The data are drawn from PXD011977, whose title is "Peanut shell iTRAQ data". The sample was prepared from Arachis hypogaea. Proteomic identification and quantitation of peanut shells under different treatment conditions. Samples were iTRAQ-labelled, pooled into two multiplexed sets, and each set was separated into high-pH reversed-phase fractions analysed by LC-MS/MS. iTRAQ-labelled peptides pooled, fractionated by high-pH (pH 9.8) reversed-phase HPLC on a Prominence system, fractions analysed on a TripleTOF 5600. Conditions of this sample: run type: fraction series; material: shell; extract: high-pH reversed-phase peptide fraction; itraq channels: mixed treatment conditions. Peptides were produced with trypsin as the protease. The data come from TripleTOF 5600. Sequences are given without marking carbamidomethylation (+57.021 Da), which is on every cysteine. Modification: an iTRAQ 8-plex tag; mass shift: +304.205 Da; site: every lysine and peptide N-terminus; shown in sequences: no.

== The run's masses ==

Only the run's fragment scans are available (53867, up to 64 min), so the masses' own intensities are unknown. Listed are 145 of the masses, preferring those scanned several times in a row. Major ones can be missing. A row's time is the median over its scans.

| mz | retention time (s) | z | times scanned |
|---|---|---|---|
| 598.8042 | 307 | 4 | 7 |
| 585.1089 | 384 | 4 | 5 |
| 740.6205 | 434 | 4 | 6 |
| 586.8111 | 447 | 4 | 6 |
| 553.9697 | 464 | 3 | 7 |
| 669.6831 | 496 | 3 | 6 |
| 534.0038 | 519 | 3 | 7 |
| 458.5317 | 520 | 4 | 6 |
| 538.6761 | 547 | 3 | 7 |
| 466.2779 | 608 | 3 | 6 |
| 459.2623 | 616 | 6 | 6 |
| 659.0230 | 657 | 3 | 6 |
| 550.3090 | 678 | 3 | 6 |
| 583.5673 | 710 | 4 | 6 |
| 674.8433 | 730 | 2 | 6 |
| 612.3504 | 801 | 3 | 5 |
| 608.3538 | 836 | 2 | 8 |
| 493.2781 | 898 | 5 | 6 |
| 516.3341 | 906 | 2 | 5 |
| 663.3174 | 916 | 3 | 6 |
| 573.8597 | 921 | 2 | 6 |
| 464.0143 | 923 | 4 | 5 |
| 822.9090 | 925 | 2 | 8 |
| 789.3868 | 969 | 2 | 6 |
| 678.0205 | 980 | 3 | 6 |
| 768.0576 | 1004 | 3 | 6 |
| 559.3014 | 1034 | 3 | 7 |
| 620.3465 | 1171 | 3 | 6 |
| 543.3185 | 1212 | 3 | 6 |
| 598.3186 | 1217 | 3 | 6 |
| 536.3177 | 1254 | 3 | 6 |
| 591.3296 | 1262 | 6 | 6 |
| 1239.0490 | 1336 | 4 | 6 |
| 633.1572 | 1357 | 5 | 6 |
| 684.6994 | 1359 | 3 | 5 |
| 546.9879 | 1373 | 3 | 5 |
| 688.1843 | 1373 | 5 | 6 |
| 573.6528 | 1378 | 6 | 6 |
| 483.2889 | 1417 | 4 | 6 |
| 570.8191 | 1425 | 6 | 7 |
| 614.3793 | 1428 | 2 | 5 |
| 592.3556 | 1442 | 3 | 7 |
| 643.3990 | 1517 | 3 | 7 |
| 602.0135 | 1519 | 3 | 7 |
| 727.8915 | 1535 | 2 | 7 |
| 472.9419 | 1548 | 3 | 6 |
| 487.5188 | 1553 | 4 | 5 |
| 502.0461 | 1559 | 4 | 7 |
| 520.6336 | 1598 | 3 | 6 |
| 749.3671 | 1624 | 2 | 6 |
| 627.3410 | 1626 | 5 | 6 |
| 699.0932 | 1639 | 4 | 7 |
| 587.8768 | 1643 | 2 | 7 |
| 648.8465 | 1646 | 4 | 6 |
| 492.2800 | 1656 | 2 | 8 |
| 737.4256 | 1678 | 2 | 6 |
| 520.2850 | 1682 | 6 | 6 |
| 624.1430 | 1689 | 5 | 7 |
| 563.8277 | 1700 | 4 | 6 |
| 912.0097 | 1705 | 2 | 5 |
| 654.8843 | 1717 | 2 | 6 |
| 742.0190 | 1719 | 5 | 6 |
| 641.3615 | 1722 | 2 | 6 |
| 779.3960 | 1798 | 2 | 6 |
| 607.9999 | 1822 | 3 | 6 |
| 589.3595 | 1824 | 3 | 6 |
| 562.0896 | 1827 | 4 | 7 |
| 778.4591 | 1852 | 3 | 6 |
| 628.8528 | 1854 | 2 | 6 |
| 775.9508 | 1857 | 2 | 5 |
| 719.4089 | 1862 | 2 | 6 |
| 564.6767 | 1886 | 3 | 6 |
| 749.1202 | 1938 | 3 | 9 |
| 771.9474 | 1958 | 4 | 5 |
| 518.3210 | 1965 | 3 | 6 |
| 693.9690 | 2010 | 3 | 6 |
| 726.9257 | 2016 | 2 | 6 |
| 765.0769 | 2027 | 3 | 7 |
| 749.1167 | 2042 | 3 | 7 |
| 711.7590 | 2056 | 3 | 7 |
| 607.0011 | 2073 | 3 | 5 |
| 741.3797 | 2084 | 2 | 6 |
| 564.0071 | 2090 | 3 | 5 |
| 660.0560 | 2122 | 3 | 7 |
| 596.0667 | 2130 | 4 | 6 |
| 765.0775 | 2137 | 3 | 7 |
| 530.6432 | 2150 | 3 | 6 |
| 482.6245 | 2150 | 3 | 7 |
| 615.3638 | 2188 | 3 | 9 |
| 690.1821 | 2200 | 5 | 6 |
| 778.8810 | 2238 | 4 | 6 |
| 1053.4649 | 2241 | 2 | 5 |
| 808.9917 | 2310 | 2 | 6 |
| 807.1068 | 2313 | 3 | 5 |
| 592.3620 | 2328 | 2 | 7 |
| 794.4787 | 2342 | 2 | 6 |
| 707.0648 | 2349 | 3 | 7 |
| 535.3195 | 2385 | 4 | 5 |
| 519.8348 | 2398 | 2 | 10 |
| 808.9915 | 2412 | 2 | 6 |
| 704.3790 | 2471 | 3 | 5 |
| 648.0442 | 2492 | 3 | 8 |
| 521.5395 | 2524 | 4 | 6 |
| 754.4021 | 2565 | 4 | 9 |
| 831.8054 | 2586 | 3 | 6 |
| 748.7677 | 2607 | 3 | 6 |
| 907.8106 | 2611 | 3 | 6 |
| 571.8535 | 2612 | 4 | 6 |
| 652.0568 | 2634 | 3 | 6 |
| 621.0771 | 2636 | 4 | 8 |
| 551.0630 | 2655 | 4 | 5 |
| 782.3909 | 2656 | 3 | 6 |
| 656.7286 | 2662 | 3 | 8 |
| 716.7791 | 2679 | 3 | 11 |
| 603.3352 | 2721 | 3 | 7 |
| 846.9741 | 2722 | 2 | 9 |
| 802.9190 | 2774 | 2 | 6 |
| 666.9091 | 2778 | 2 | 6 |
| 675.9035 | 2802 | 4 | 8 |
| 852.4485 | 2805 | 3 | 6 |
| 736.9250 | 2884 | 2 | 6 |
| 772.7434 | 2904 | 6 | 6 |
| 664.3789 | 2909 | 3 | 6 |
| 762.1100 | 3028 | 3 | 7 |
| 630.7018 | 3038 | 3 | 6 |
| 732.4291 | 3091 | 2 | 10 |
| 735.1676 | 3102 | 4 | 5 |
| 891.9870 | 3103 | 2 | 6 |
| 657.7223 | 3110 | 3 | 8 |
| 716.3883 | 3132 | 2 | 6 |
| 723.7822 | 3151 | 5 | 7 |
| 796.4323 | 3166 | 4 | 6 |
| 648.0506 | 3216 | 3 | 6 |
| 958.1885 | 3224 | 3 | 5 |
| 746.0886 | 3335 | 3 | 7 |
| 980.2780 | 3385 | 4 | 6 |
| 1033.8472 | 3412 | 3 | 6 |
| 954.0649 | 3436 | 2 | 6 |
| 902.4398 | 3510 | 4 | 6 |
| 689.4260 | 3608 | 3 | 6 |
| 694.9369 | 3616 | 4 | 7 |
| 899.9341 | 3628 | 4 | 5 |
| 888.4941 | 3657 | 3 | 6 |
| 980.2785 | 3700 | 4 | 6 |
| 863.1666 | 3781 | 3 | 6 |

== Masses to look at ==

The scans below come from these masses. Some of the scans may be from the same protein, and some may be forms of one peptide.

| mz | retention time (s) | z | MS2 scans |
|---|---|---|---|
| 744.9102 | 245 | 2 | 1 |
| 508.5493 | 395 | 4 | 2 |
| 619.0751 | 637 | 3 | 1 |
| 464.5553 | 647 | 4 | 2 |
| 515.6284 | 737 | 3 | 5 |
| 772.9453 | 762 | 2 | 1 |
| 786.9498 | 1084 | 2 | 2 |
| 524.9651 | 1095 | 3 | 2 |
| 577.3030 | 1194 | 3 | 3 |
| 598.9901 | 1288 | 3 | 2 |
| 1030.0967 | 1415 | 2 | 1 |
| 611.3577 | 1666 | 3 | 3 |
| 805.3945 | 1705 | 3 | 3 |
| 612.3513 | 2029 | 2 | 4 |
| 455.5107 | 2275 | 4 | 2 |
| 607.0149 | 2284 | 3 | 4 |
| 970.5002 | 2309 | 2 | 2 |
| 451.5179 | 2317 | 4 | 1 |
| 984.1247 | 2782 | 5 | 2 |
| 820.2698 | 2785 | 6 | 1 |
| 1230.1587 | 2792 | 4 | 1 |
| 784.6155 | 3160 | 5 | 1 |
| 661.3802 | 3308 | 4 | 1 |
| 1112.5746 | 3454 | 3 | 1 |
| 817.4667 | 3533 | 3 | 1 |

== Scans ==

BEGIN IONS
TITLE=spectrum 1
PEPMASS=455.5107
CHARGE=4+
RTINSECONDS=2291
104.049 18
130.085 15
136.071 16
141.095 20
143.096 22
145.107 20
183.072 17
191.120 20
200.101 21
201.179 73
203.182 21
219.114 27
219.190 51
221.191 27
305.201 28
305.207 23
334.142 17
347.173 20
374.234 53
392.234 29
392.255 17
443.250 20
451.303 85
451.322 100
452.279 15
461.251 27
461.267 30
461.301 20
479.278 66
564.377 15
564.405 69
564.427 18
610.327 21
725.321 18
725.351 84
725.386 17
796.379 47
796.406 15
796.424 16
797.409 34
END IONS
Fragment ions: y1 +K at 451.322; y2 +L at 564.405; b1 +S at 392.255; b2 +S at 479.278; b3 +M at 610.327; b4 +D at 725.351; b5 +A at 796.379; b2-H2O at 461.267; int DAF at 334.142; int FAQ at 347.173
Sequence: SSMDAFAQILK (0.99)
Protein: ADP,ATP carrier protein (Ahy_A08g040348, A0A445BYZ0)

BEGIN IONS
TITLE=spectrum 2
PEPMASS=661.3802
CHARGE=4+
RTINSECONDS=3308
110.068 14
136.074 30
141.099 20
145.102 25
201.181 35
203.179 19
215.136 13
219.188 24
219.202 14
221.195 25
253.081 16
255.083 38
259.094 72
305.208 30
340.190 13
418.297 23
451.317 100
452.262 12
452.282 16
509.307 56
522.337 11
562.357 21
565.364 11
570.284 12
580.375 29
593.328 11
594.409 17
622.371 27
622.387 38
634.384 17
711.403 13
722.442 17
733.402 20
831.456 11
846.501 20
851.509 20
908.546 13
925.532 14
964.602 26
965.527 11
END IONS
Fragment ions: y1 +K at 451.317; b1 +F at 452.282; b2 +G at 509.307; b3 +I at 622.387; y2-NH3 at 562.357
Sequence: FGIVEGLMTTVHSITATQK selected as M+1 (0.35)
Protein: Glyceraldehyde-3-phosphate dehydrogenase (Ahy_B08g088981, A0A444XWG6), if the peptide is right

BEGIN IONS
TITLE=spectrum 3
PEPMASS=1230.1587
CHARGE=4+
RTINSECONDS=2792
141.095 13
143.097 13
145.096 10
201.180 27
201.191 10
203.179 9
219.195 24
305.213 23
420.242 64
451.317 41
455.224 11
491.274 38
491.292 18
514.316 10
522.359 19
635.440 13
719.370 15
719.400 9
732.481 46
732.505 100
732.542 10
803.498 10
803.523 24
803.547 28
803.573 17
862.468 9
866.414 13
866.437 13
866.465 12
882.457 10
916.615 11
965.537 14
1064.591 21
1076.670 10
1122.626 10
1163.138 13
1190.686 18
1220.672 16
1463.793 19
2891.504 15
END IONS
Fragment ions: y1 +K at 451.317; y2 +A at 522.359; y3 +L at 635.440; y4 +P at 732.481; y5 +A at 803.523; y6 +L at 916.615; y8 +NC at 1190.686; b1 +D at 420.242; b2 +A at 491.274; b4 +PM at 719.370; b5 +F at 866.437; b7 +VV at 1064.591; b9 +GV at 1220.672; int HEYK at 862.468; tag ion at 305.213
Sequence: DAPMFVVGVNEHEYKPELDIISNASCTTNCLAPLAK selected as M+1 (0.70) / DAPMFVVGVNEHEYKPELDIISN[Deamidated]ASCTTNCLAPLAK (0.10) / DAPMFVVGVN[Deamidated]EHEYKPELDIISNASCTTNCLAPLAK (0.10)
Deamidation and a 13C precursor both add about 1 Da.
Protein: Glyceraldehyde-3-phosphate dehydrogenase (Ahy_B08g088981, A0A444XWG6)

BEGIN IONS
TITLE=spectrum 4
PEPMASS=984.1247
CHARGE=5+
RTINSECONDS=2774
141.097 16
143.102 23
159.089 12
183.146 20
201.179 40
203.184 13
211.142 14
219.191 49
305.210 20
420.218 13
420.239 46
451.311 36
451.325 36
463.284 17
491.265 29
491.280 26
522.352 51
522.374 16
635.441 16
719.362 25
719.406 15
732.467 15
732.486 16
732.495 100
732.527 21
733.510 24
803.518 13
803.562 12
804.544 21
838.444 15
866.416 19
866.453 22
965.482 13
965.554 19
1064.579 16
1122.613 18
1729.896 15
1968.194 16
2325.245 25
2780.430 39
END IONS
Fragment ions: y1 +K at 451.325; y2 +A at 522.352; y3 +L at 635.441; y4 +P at 732.495; y5 +A at 803.518; b1 +D at 420.239; b2 +A at 491.280; b4 +PM at 719.362; b5 +F at 866.453; b7 +VV at 1064.579; b15 at 2325.245; a2 at 463.284; a5 at 838.444
Sequence: DAPMFVVGVNEHEYKPELDIISNASCTTNCLAPLAK (0.90)
Protein: Glyceraldehyde-3-phosphate dehydrogenase (Ahy_B08g088981, A0A444XWG6)

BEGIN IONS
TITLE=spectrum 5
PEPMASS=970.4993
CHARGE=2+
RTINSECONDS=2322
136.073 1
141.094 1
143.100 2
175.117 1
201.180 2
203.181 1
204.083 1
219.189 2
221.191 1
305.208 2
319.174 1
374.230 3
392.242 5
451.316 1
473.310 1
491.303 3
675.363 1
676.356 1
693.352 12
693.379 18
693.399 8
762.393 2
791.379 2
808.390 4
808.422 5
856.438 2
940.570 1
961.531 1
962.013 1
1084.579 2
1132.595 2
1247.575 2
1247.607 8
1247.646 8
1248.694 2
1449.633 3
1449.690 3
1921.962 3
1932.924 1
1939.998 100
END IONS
Fragment ions: y1 +R at 175.117; y3 +SG at 319.174; y7 at 808.390; y10 +YLY at 1247.607; y12 +SD at 1449.690; b1 +S at 392.242; b4 +VSD at 693.379; b5 +Y at 856.438; b7 +LY at 1132.595; y7-NH3 at 791.379; b2-H2O at 473.310; b4-H2O at 675.363; Y immonium at 136.073
Sequence: SVSDYLYNN[Deamidated]FLSGR (0.85) / SVSDYLYN[Deamidated]NFLSGR (0.05)
The site of the modification is ambiguous.
Protein: chitinase (Ahy_A09g041694, A0A445BDJ4)

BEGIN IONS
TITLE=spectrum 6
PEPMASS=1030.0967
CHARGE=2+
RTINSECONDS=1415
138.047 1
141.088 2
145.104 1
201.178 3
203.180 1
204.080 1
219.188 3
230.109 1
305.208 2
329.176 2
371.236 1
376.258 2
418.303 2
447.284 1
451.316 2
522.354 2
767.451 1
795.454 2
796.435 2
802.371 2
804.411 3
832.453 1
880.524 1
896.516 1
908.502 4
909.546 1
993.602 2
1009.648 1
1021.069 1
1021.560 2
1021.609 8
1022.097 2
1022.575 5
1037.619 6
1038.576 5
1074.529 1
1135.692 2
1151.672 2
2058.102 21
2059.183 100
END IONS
Fragment ions: none
Sequence: no reliable match

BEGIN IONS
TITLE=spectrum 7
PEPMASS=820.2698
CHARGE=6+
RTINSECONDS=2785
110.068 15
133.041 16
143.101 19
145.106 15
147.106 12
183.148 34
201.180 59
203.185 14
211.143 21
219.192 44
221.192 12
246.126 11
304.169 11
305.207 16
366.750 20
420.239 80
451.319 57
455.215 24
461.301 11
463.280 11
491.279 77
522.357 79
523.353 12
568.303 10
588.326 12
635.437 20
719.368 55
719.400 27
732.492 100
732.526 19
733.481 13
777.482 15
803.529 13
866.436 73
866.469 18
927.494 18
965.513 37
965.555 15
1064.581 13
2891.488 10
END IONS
Same neutral mass as scan 4, at another charge and at about the same time. Shared peaks include scan 4's b4, b5, b7, y1, y2, y3, y4 and y5.
Fragment ions: y1 +K at 451.319; y2 +A at 522.357; y3 +L at 635.437; y4 +P at 732.492; y4²⁺ at 366.750; y5 +A at 803.529; b1 +D at 420.239; b2 +A at 491.279; b3 +P at 588.326; b4 +M at 719.368; b5 +F at 866.436; b6 +V at 965.513; b7 +V at 1064.581; a2 at 463.280; int PL-CO at 183.148; int PL at 211.143; int PELD at 455.215
Sequence: DAPMFVVGVNEHEYKPELDIISNASCTTNCLAPLAK (0.90)
Protein: Glyceraldehyde-3-phosphate dehydrogenase (Ahy_B08g088981, A0A444XWG6)

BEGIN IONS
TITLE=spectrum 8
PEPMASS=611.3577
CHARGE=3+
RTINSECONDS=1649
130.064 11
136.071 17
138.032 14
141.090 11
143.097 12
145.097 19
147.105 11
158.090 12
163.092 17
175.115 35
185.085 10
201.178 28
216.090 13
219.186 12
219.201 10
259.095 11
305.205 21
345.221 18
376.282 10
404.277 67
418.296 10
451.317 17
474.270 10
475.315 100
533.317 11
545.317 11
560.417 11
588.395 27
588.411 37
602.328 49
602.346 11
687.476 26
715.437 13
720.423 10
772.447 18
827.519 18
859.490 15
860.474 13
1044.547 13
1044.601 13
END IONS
Fragment ions: y1 +R at 175.115; y3 +AV at 345.221; y4 +E at 474.270; y6 +GA at 602.328; y12 at 1044.547; b1 +V at 404.277; b2 +A at 475.315; b3 +I at 588.395; b4 +V at 687.476; y1-NH3 at 158.090; b6-H2O at 827.519; a1 at 376.282; a3 at 560.417
Sequence: VAIVTGGASGIGAEAVR (0.99)
Protein: Short-chain dehydrogenase reductase 3b (Ahy_B06g080759, A0A444YIY0)

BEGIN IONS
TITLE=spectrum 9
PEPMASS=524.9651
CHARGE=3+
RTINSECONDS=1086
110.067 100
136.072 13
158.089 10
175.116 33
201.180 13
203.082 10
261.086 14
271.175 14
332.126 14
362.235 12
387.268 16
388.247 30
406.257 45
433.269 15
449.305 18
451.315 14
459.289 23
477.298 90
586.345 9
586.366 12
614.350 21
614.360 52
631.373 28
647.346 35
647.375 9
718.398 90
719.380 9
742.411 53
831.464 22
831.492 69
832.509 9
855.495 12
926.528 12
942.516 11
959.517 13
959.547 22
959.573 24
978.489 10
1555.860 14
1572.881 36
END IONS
Fragment ions: y1 +R at 175.116; y3 +VI at 387.268; y5 +ME at 647.346; y6 +A at 718.398; y7 +L at 831.464; y8 +Q at 959.547; b1 +T at 406.257; b2 +A at 477.298; b3 +H at 614.360; b4 +Q at 742.411; b5 +L at 855.495; b6 +A at 926.528; y1-NH3 at 158.089; y2-NH3 at 271.175; y8-NH3 at 942.516; b2-H2O at 459.289; a2 at 449.305; a3 at 586.366; prec at 1572.881; int AM at 203.082; int ME at 261.086; int AME at 332.126
Sequence: TAHQLAMEVIR (0.99)
Protein: Sulfite reductase [ferredoxin], chloroplastic (Ahy_B03g067018, A0A445A5G2)

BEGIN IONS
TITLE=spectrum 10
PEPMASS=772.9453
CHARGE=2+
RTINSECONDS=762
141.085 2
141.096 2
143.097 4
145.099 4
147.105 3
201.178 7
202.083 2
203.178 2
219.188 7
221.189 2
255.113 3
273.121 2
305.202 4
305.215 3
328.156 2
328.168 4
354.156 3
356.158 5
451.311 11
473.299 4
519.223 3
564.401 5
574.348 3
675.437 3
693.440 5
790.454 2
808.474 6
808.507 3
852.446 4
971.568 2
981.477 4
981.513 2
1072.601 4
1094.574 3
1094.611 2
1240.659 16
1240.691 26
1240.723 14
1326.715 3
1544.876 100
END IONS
Fragment ions: y1 +K at 451.311; y2 +I at 564.401; y3 +E at 693.440; y4 +D at 808.474; y6 +TY at 1072.601; b2 +PA at 473.299; b3 +T at 574.348; b5 +YD at 852.446; b6 +E at 981.477; b7 +I at 1094.574; y3-H2O at 675.437; y4-H2O at 790.454; prec at 1544.876
Sequence: PATYDEIK (0.99)
Protein: Glyceraldehyde-3-phosphate dehydrogenase (Ahy_B08g088981, A0A444XWG6)

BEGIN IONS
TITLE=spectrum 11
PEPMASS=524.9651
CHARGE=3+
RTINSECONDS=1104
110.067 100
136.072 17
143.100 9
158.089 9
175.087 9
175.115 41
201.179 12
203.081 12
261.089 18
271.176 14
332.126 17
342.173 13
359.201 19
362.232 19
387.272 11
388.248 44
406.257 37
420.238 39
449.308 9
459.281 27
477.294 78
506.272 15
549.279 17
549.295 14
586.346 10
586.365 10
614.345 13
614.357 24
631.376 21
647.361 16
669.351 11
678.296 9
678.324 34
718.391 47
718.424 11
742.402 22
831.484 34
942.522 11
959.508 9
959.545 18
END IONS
Same precursor as scan 9 and at about the same time. Recurring here: scan 9's b2, b3, b4, y3, y5, y6, y7 and y8.
Fragment ions: y3 +VIR at 387.272; y5 +ME at 647.361; y6 +A at 718.391; y7 +L at 831.484; y8 +Q at 959.545; b1 +T at 406.257; b2 +A at 477.294; b3 +H at 614.357; b4 +Q at 742.402; y2-NH3 at 271.176; y8-NH3 at 942.522; b2-H2O at 459.281; a2 at 449.308; a3 at 586.365; int AME at 332.126
Sequence: TAHQLAMEVIR (0.99)
Protein: Sulfite reductase [ferredoxin], chloroplastic (Ahy_B03g067018, A0A445A5G2)

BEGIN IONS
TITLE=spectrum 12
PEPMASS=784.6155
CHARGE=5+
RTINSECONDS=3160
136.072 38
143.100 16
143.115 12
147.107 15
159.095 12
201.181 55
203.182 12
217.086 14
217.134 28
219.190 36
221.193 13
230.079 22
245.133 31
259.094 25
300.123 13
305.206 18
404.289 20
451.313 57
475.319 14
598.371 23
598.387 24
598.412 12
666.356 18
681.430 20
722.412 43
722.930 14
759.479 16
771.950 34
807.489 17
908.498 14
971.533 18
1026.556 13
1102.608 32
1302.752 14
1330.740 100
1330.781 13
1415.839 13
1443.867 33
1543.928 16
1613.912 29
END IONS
Fragment ions: y1 +K at 451.313; y2 +F at 598.387; y4 +YM[Oxidation] at 908.498; b1 +V at 404.289; b2 +A at 475.319; b7 at 1102.608; b9 +VE at 1330.740; b10²⁺ +L at 722.412; b11²⁺ +V at 771.950; b12 +A at 1613.912; b15²⁺ +VND at 971.533
Sequence: VALQRDDVELVAVNDPFITTDYMTYM[Oxidation]FK (0.65) / VALQRDDVELVAVNDPFITTDYM[Oxidation]TYMFK (0.20)
The site of the modification is ambiguous.
Protein: Glyceraldehyde-3-phosphate dehydrogenase (Ahy_B08g088981, A0A444XWG6)

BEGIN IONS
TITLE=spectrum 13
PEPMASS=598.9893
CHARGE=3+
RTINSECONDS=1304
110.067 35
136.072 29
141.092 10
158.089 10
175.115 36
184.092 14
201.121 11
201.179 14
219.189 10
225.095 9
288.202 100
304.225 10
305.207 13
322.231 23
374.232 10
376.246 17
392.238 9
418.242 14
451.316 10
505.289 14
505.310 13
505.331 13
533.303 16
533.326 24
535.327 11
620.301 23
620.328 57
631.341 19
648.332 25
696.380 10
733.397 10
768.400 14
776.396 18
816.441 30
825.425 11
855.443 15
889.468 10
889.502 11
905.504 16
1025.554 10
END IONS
Fragment ions: y4 at 418.242; y6 +TE at 648.332; y7 +Q at 776.396; y8 +I at 889.468; b1 +A at 376.246; b2 +E at 505.289; b3 +D at 620.328; b4 +I at 733.397; b6 +TA at 905.504; b5-H2O at 816.441
Sequence: AEDITAIQTESGVR selected as M+1 (0.90)
Protein: Rhamnogalacturonase A/B/Epimerase-like pectate lyase domain-containing protein (Ahy_A04g018112, A0A445DCW4)

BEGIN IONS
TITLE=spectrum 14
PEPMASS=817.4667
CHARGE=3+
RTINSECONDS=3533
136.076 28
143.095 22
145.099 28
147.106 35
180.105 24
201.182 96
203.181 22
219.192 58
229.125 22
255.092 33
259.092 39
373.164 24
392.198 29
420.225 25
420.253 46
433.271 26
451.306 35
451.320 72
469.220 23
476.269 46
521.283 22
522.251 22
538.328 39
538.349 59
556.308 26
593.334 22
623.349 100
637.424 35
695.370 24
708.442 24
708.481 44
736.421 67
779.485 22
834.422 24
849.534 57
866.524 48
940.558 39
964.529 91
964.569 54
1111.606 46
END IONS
Fragment ions: y1 +K at 451.320; y2 +S at 538.349; y3 +V at 637.424; y4 +A at 708.442; y5 +A at 779.485; y6 +S at 866.524; b2 +GN at 476.269; b3 +F at 623.349; b4 +L at 736.421; b6 +ID at 964.529; b7 +F at 1111.606
Sequence: GNFLIDFLM[Oxidation]GGVSAAVSK (0.99)
Protein: ADP,ATP carrier protein (Ahy_A08g040348, A0A445BYZ0)

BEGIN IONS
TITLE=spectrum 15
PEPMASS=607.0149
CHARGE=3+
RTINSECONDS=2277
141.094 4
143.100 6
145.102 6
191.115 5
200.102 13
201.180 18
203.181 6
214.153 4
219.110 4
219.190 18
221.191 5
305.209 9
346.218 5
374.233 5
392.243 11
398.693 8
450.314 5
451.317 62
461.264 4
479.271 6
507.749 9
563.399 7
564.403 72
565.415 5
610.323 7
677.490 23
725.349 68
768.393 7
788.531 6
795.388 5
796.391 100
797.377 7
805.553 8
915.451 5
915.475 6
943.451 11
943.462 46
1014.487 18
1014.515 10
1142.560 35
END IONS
Same neutral mass as scan 1, at another charge and at about the same time. Shared peaks include that scan's b2, b3, b4, b5, y1 and y2.
Fragment ions: y1 +K at 451.317; y2 +L at 564.403; y3 +I at 677.490; y4 +Q at 805.553; b1 +S at 392.243; b2 +S at 479.271; b3 +M at 610.323; b4 +D at 725.349; b5 +A at 796.391; b6 +F at 943.451; b7 +A at 1014.487; b8 +Q at 1142.560; y4-NH3 at 788.531; b2-H2O at 461.264; a5 at 768.393; a6 at 915.451; int AQ at 200.102
Sequence: SSMDAFAQILK (0.99)
Protein: ADP,ATP carrier protein (Ahy_A08g040348, A0A445BYZ0)

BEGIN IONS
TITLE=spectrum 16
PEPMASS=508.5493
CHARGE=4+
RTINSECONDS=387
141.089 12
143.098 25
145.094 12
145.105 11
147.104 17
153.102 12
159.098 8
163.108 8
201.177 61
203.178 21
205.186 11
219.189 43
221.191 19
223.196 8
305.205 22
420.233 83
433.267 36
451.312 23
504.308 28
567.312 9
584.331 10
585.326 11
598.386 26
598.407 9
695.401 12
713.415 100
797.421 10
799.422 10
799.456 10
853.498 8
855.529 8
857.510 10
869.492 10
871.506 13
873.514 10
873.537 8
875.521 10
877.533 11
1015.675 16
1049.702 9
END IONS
Fragment ions: y1 +K at 451.312; b1 +Q at 433.267; b2 +A at 504.308; b4 +IK at 1049.702
Sequence: QAIKEESEGK (0.90)
Protein: Glyceraldehyde-3-phosphate dehydrogenase (Ahy_B08g088981, A0A444XWG6)

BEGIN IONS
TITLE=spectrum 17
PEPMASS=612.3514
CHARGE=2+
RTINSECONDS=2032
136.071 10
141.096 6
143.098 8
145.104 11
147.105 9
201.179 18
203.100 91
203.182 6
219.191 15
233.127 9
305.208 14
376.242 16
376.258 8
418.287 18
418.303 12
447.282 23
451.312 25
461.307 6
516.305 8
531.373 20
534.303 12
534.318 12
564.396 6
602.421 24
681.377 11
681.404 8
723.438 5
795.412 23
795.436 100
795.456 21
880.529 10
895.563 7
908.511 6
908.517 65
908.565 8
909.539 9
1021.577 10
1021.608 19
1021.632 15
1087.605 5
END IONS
Fragment ions: y2 +PS at 203.100; b1 +A at 376.242; b2 +A at 447.282; b3 +S at 534.318; b4 +F at 681.377; b5 +N at 795.436; b6 +I at 908.517; b7 +I at 1021.608; b3-H2O at 516.305
Sequence: AASFNIIPS (0.99)
Protein: Glyceraldehyde-3-phosphate dehydrogenase (Ahy_B08g088981, A0A444XWG6)

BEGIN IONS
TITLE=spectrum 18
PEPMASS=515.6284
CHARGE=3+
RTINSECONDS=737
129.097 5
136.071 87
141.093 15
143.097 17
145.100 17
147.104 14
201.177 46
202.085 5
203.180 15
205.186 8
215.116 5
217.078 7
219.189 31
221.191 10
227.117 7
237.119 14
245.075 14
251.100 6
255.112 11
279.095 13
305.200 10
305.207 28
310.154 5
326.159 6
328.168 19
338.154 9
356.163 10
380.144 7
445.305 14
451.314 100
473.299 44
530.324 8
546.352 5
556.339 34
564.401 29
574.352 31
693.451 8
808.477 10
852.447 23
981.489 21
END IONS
The same neutral mass as scan 10, in a different charge state and at about the same time. Shared peaks include scan 10's b2, b3, b5, b6, y1, y2, y3 and y4.
Fragment ions: y1 +K at 451.314; y2 +I at 564.401; y3 +E at 693.451; y4 +D at 808.477; b2 +PA at 473.299; b3 +T at 574.352; b5 +YD at 852.447; b6 +E at 981.489; b3-H2O at 556.339; a2 at 445.305; a3 at 546.352; int TYD at 380.144
Sequence: PATYDEIK (0.99)
Protein: Glyceraldehyde-3-phosphate dehydrogenase (Ahy_B08g088981, A0A444XWG6)

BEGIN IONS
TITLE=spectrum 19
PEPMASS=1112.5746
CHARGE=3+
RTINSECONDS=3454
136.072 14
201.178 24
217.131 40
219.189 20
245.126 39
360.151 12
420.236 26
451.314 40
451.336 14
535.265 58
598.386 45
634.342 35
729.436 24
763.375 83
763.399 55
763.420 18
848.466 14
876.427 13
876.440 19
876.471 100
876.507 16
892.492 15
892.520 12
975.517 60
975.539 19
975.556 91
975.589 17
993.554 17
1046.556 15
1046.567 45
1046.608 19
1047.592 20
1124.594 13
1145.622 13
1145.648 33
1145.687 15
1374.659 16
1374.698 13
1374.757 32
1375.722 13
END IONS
Fragment ions: y1 +K at 451.314; y2 +F at 598.386; y3 +M at 729.436; y4 +Y at 892.492; y5 +T at 993.554; y6 +M at 1124.594; b1 +D at 420.236; b2 +D at 535.265; b3 +V at 634.342; b4 +E at 763.375; b5 +L at 876.471; b6 +V at 975.539; b7 +A at 1046.567; b8 +V at 1145.648; b10 +ND at 1374.698; y5-H2O at 975.517; a5 at 848.466
Sequence: DDVELVAVNDPFITTDYMTYMFK (0.99)
Protein: Glyceraldehyde-3-phosphate dehydrogenase (Ahy_B08g088981, A0A444XWG6)

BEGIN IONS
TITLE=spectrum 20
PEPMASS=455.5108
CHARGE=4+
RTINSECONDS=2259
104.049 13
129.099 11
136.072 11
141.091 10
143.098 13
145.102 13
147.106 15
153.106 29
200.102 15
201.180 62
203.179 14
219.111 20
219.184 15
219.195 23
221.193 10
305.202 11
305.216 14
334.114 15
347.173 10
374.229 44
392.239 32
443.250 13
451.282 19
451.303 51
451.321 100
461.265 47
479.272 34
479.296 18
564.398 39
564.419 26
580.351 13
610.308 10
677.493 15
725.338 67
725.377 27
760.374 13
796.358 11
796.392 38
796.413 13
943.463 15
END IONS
Same precursor as scan 1. The peaks in common include that scan's b2, b4, b5, y1 and y2.
Fragment ions: y1 +K at 451.321; y2 +L at 564.398; y3 +I at 677.493; b1 +S at 392.239; b2 +S at 479.272; b3 +M at 610.308; b4 +D at 725.338; b5 +A at 796.392; b6 +F at 943.463; b2-H2O at 461.265; a2 at 451.282; int AQ at 200.102; int AF at 219.111; M immonium at 104.049
Sequence: SSMDAFAQILK (0.99)
Protein: ADP,ATP carrier protein (Ahy_A08g040348, A0A445BYZ0)

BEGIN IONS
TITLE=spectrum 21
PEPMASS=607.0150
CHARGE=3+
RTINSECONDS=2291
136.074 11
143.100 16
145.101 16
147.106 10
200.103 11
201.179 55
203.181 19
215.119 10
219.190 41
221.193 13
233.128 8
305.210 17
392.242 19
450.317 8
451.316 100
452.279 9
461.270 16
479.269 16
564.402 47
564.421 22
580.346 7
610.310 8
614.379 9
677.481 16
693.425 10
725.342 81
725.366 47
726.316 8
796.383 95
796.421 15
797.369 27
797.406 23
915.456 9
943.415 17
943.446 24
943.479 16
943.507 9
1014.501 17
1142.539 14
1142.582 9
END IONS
The same precursor as scan 15 and at about the same time. Shared peaks include that scan's b3, b4, b5, b6, b8, y1, y2 and y3.
Fragment ions: y1 +K at 451.316; y2 +L at 564.402; y3 +I at 677.481; b1 +S at 392.242; b2 +S at 479.269; b3 +M at 610.310; b4 +D at 725.342; b5 +A at 796.383; b6 +F at 943.446; b8 +AQ at 1142.539; b2-H2O at 461.270; a6 at 915.456; int AQ at 200.103; tag ion at 305.210
Sequence: SSMDAFAQILK (0.99)
Protein: ADP,ATP carrier protein (Ahy_A08g040348, A0A445BYZ0)

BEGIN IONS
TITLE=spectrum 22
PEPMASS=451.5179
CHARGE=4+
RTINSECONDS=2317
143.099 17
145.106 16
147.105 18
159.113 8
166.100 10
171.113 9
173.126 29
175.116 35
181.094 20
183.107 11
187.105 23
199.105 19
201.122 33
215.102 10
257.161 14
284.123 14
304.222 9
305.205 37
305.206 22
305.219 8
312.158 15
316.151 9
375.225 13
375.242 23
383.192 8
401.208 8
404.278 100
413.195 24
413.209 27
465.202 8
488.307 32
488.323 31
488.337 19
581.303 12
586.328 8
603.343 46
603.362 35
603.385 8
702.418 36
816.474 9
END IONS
Fragment ions: y1 +R at 175.116; y3 +TV at 375.242; y4 +L at 488.323; y5 +D at 603.343; y6 +V at 702.418; b1 +V at 404.278; b5 at 816.474; y2-NH3 at 257.161; y5-NH3 at 586.328; int TVD at 316.151
Sequence: VPTVDVSVVDLTVR (0.99)
Protein: Glyceraldehyde-3-phosphate dehydrogenase (Ahy_B08g088981, A0A444XWG6)

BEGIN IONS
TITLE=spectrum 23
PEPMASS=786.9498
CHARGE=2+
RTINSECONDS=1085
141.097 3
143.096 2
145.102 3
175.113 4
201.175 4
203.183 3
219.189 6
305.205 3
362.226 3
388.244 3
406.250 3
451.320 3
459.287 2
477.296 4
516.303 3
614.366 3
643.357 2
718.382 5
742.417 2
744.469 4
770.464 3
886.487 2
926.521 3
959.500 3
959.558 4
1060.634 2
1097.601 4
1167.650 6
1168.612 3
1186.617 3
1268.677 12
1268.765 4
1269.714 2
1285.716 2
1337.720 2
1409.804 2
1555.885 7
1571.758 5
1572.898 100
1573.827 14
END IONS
Same neutral mass as scan 9, in a different charge state and at about the same time. The peaks in common include scan 9's b2, b3, b4, b6 and y6.
Fragment ions: y6 at 718.382; y10 at 1167.650; b2 +TA at 477.296; b3 +H at 614.366; b4 +Q at 742.417; b6 +LA at 926.521; b8 +ME at 1186.617; b9²⁺ +V at 643.357; b2-H2O at 459.287; b8-H2O at 1168.612; b9-NH3 at 1268.677
Sequence: TAHQLAMEVIR (0.99)
Protein: Sulfite reductase [ferredoxin], chloroplastic (Ahy_B03g067018, A0A445A5G2)

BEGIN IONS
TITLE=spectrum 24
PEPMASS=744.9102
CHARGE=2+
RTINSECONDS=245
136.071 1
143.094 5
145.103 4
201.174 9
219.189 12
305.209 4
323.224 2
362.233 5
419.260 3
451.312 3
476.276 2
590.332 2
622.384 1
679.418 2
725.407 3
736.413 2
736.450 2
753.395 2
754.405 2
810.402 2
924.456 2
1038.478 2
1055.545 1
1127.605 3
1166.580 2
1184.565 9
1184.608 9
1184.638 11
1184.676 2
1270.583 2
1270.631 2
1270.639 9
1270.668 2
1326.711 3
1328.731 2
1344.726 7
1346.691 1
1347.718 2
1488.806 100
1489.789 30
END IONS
Fragment ions: none
Sequence: unknown

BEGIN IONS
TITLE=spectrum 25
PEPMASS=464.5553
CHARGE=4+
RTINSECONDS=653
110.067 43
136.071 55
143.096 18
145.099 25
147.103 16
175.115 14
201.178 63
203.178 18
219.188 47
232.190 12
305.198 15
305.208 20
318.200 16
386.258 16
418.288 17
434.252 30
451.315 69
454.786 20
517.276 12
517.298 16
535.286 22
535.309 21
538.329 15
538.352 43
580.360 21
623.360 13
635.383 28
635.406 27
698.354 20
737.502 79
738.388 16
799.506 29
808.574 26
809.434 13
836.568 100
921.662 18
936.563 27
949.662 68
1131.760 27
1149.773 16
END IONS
Fragment ions: y1 +K at 451.315; y2 +S at 538.352; y3 +P at 635.406; y3²⁺ at 318.200; b1 +K at 737.502; b2 +V at 836.568; b3 +I at 949.662; b5 +IS at 1149.773; b5-H2O at 1131.760; a2 at 808.574; a3 at 921.662; tag ion at 305.208
Sequence: KVIISAPSK (0.99)
Protein: Glyceraldehyde-3-phosphate dehydrogenase (Ahy_B08g088981, A0A444XWG6)

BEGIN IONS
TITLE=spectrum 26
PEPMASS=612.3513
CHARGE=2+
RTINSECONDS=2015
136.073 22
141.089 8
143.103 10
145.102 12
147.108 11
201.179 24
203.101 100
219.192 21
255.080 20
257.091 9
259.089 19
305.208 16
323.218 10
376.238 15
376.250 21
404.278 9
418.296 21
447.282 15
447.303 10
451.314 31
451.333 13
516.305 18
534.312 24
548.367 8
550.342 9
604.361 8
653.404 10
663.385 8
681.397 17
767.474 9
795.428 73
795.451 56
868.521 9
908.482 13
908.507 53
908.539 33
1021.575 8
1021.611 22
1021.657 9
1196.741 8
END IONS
The same precursor as scan 17 and at about the same time. Recurring here: scan 17's b1, b2, b3, b5, b6, b7 and y2.
Fragment ions: y2 +PS at 203.101; b1 +A at 376.250; b2 +A at 447.282; b3 +S at 534.312; b4 +F at 681.397; b5 +N at 795.428; b6 +I at 908.507; b7 +I at 1021.611; b3-H2O at 516.305; b4-H2O at 663.385; tag ion at 305.208
Sequence: AASFNIIPS (0.99)
Protein: Glyceraldehyde-3-phosphate dehydrogenase (Ahy_B08g088981, A0A444XWG6)

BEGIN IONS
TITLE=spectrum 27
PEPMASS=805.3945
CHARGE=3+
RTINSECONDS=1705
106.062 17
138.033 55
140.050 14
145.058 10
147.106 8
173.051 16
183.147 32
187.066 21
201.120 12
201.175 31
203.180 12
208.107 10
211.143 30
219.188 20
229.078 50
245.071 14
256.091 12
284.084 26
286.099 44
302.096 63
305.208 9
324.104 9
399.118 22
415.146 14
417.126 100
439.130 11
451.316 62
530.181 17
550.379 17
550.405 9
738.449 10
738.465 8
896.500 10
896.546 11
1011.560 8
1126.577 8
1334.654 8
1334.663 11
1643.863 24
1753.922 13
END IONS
Fragment ions: none
Sequence: unassigned

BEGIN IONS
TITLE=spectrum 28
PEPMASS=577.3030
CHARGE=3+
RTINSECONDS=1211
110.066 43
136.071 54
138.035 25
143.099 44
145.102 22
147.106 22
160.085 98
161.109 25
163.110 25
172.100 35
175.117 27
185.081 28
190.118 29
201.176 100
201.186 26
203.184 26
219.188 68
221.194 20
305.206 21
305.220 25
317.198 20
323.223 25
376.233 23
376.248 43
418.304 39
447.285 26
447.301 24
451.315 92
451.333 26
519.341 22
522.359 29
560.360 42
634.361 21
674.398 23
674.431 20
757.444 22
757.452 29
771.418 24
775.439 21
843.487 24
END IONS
Fragment ions: none
Sequence: no reliable match

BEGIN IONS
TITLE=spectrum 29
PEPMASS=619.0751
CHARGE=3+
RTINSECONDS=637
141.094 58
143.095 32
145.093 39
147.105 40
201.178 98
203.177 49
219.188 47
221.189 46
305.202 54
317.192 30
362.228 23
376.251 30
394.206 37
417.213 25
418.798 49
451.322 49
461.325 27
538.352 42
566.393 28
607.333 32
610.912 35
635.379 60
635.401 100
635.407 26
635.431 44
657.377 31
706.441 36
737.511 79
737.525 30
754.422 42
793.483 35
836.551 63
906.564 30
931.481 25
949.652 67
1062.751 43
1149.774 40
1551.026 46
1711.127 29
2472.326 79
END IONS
The same neutral mass as scan 25, in a different charge state and at about the same time. Recurring here: scan 25's b1, b3, b5, y1, y2 and y3.
Fragment ions: y1 +K at 451.322; y2 +S at 538.352; y3 +P at 635.401; y4 +A at 706.441; y5 +S at 793.483; y6 +I at 906.564; b1 +K at 737.511; b2²⁺ +V at 418.798; b3 +I at 949.652; b4 +I at 1062.751; b5 +S at 1149.774; b6²⁺ +A at 610.912; b5-H2O²⁺ at 566.393
Sequence: KVIISAPSK (0.99)
Protein: Glyceraldehyde-3-phosphate dehydrogenase (Ahy_B08g088981, A0A444XWG6)

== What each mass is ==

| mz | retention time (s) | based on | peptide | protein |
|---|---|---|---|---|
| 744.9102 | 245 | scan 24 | unassigned | - |
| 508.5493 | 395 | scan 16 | QAIKEESEGK | Glyceraldehyde-3-phosphate dehydrogenase (A0A444XWG6) |
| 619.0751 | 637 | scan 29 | KVIISAPSK | Glyceraldehyde-3-phosphate dehydrogenase (A0A444XWG6) |
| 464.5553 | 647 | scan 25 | KVIISAPSK | Glyceraldehyde-3-phosphate dehydrogenase (A0A444XWG6) |
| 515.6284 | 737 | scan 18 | PATYDEIK | Glyceraldehyde-3-phosphate dehydrogenase (A0A444XWG6) |
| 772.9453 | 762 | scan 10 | PATYDEIK | Glyceraldehyde-3-phosphate dehydrogenase (A0A444XWG6) |
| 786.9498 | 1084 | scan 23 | TAHQLAMEVIR | Sulfite reductase [ferredoxin], chloroplastic (A0A445A5G2) |
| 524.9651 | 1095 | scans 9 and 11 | TAHQLAMEVIR | Sulfite reductase [ferredoxin], chloroplastic (A0A445A5G2) |
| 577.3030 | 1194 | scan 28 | unassigned | - |
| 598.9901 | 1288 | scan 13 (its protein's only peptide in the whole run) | AEDITAIQTESGVR selected as M+1 | Rhamnogalacturonase A/B/Epimerase-like pectate lyase domain-containing protein (A0A445DCW4) (rests on one peptide) |
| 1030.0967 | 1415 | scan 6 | unassigned | - |
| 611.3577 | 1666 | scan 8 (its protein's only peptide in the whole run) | VAIVTGGASGIGAEAVR | Short-chain dehydrogenase reductase 3b (A0A444YIY0) (rests on one peptide) |
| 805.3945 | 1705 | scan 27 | unassigned | - |
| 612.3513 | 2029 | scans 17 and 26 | AASFNIIPS | Glyceraldehyde-3-phosphate dehydrogenase (A0A444XWG6) |
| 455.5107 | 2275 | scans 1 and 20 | SSMDAFAQILK | ADP,ATP carrier protein (A0A445BYZ0) |
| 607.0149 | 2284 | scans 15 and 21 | SSMDAFAQILK | ADP,ATP carrier protein (A0A445BYZ0) |
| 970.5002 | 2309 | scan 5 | SVSDYLYNN[Deamidated]FLSGR (site uncertain) | chitinase (A0A445BDJ4) |
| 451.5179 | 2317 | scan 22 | VPTVDVSVVDLTVR | Glyceraldehyde-3-phosphate dehydrogenase (A0A444XWG6) |
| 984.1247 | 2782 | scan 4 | DAPMFVVGVNEHEYKPELDIISNASCTTNCLAPLAK | Glyceraldehyde-3-phosphate dehydrogenase (A0A444XWG6) |
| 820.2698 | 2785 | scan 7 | DAPMFVVGVNEHEYKPELDIISNASCTTNCLAPLAK | Glyceraldehyde-3-phosphate dehydrogenase (A0A444XWG6) |
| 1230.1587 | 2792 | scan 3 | DAPMFVVGVNEHEYKPELDIISNASCTTNCLAPLAK selected as M+1 (uncertain) | Glyceraldehyde-3-phosphate dehydrogenase (A0A444XWG6) |
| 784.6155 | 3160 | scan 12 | VALQRDDVELVAVNDPFITTDYMTYM[Oxidation]FK (site uncertain) | Glyceraldehyde-3-phosphate dehydrogenase (A0A444XWG6) |
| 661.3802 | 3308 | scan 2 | FGIVEGLMTTVHSITATQK selected as M+1 (only a guess) | Glyceraldehyde-3-phosphate dehydrogenase (A0A444XWG6), if the peptide is right |
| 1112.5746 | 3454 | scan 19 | DDVELVAVNDPFITTDYMTYMFK | Glyceraldehyde-3-phosphate dehydrogenase (A0A444XWG6) |
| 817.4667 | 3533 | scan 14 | GNFLIDFLM[Oxidation]GGVSAAVSK | ADP,ATP carrier protein (A0A445BYZ0) |

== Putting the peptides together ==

- Scans 1, 14, 15, 20 and 21: 2 peptides of ADP,ATP carrier protein (Ahy_A08g040348, A0A445BYZ0). These scans cover residues 392-409 and 639-649 of its 694 residues.
- Scans 3, 4, 7, 10, 12, 16, 17, 18, 19, 22, 25, 26 and 29: 8 peptides of Glyceraldehyde-3-phosphate dehydrogenase (Ahy_B08g088981, A0A444XWG6). These scans cover residues 21-48, 120-164, 203-211, 237-250 and 254-271 of its 336 residues. Scan 2 may belong here too.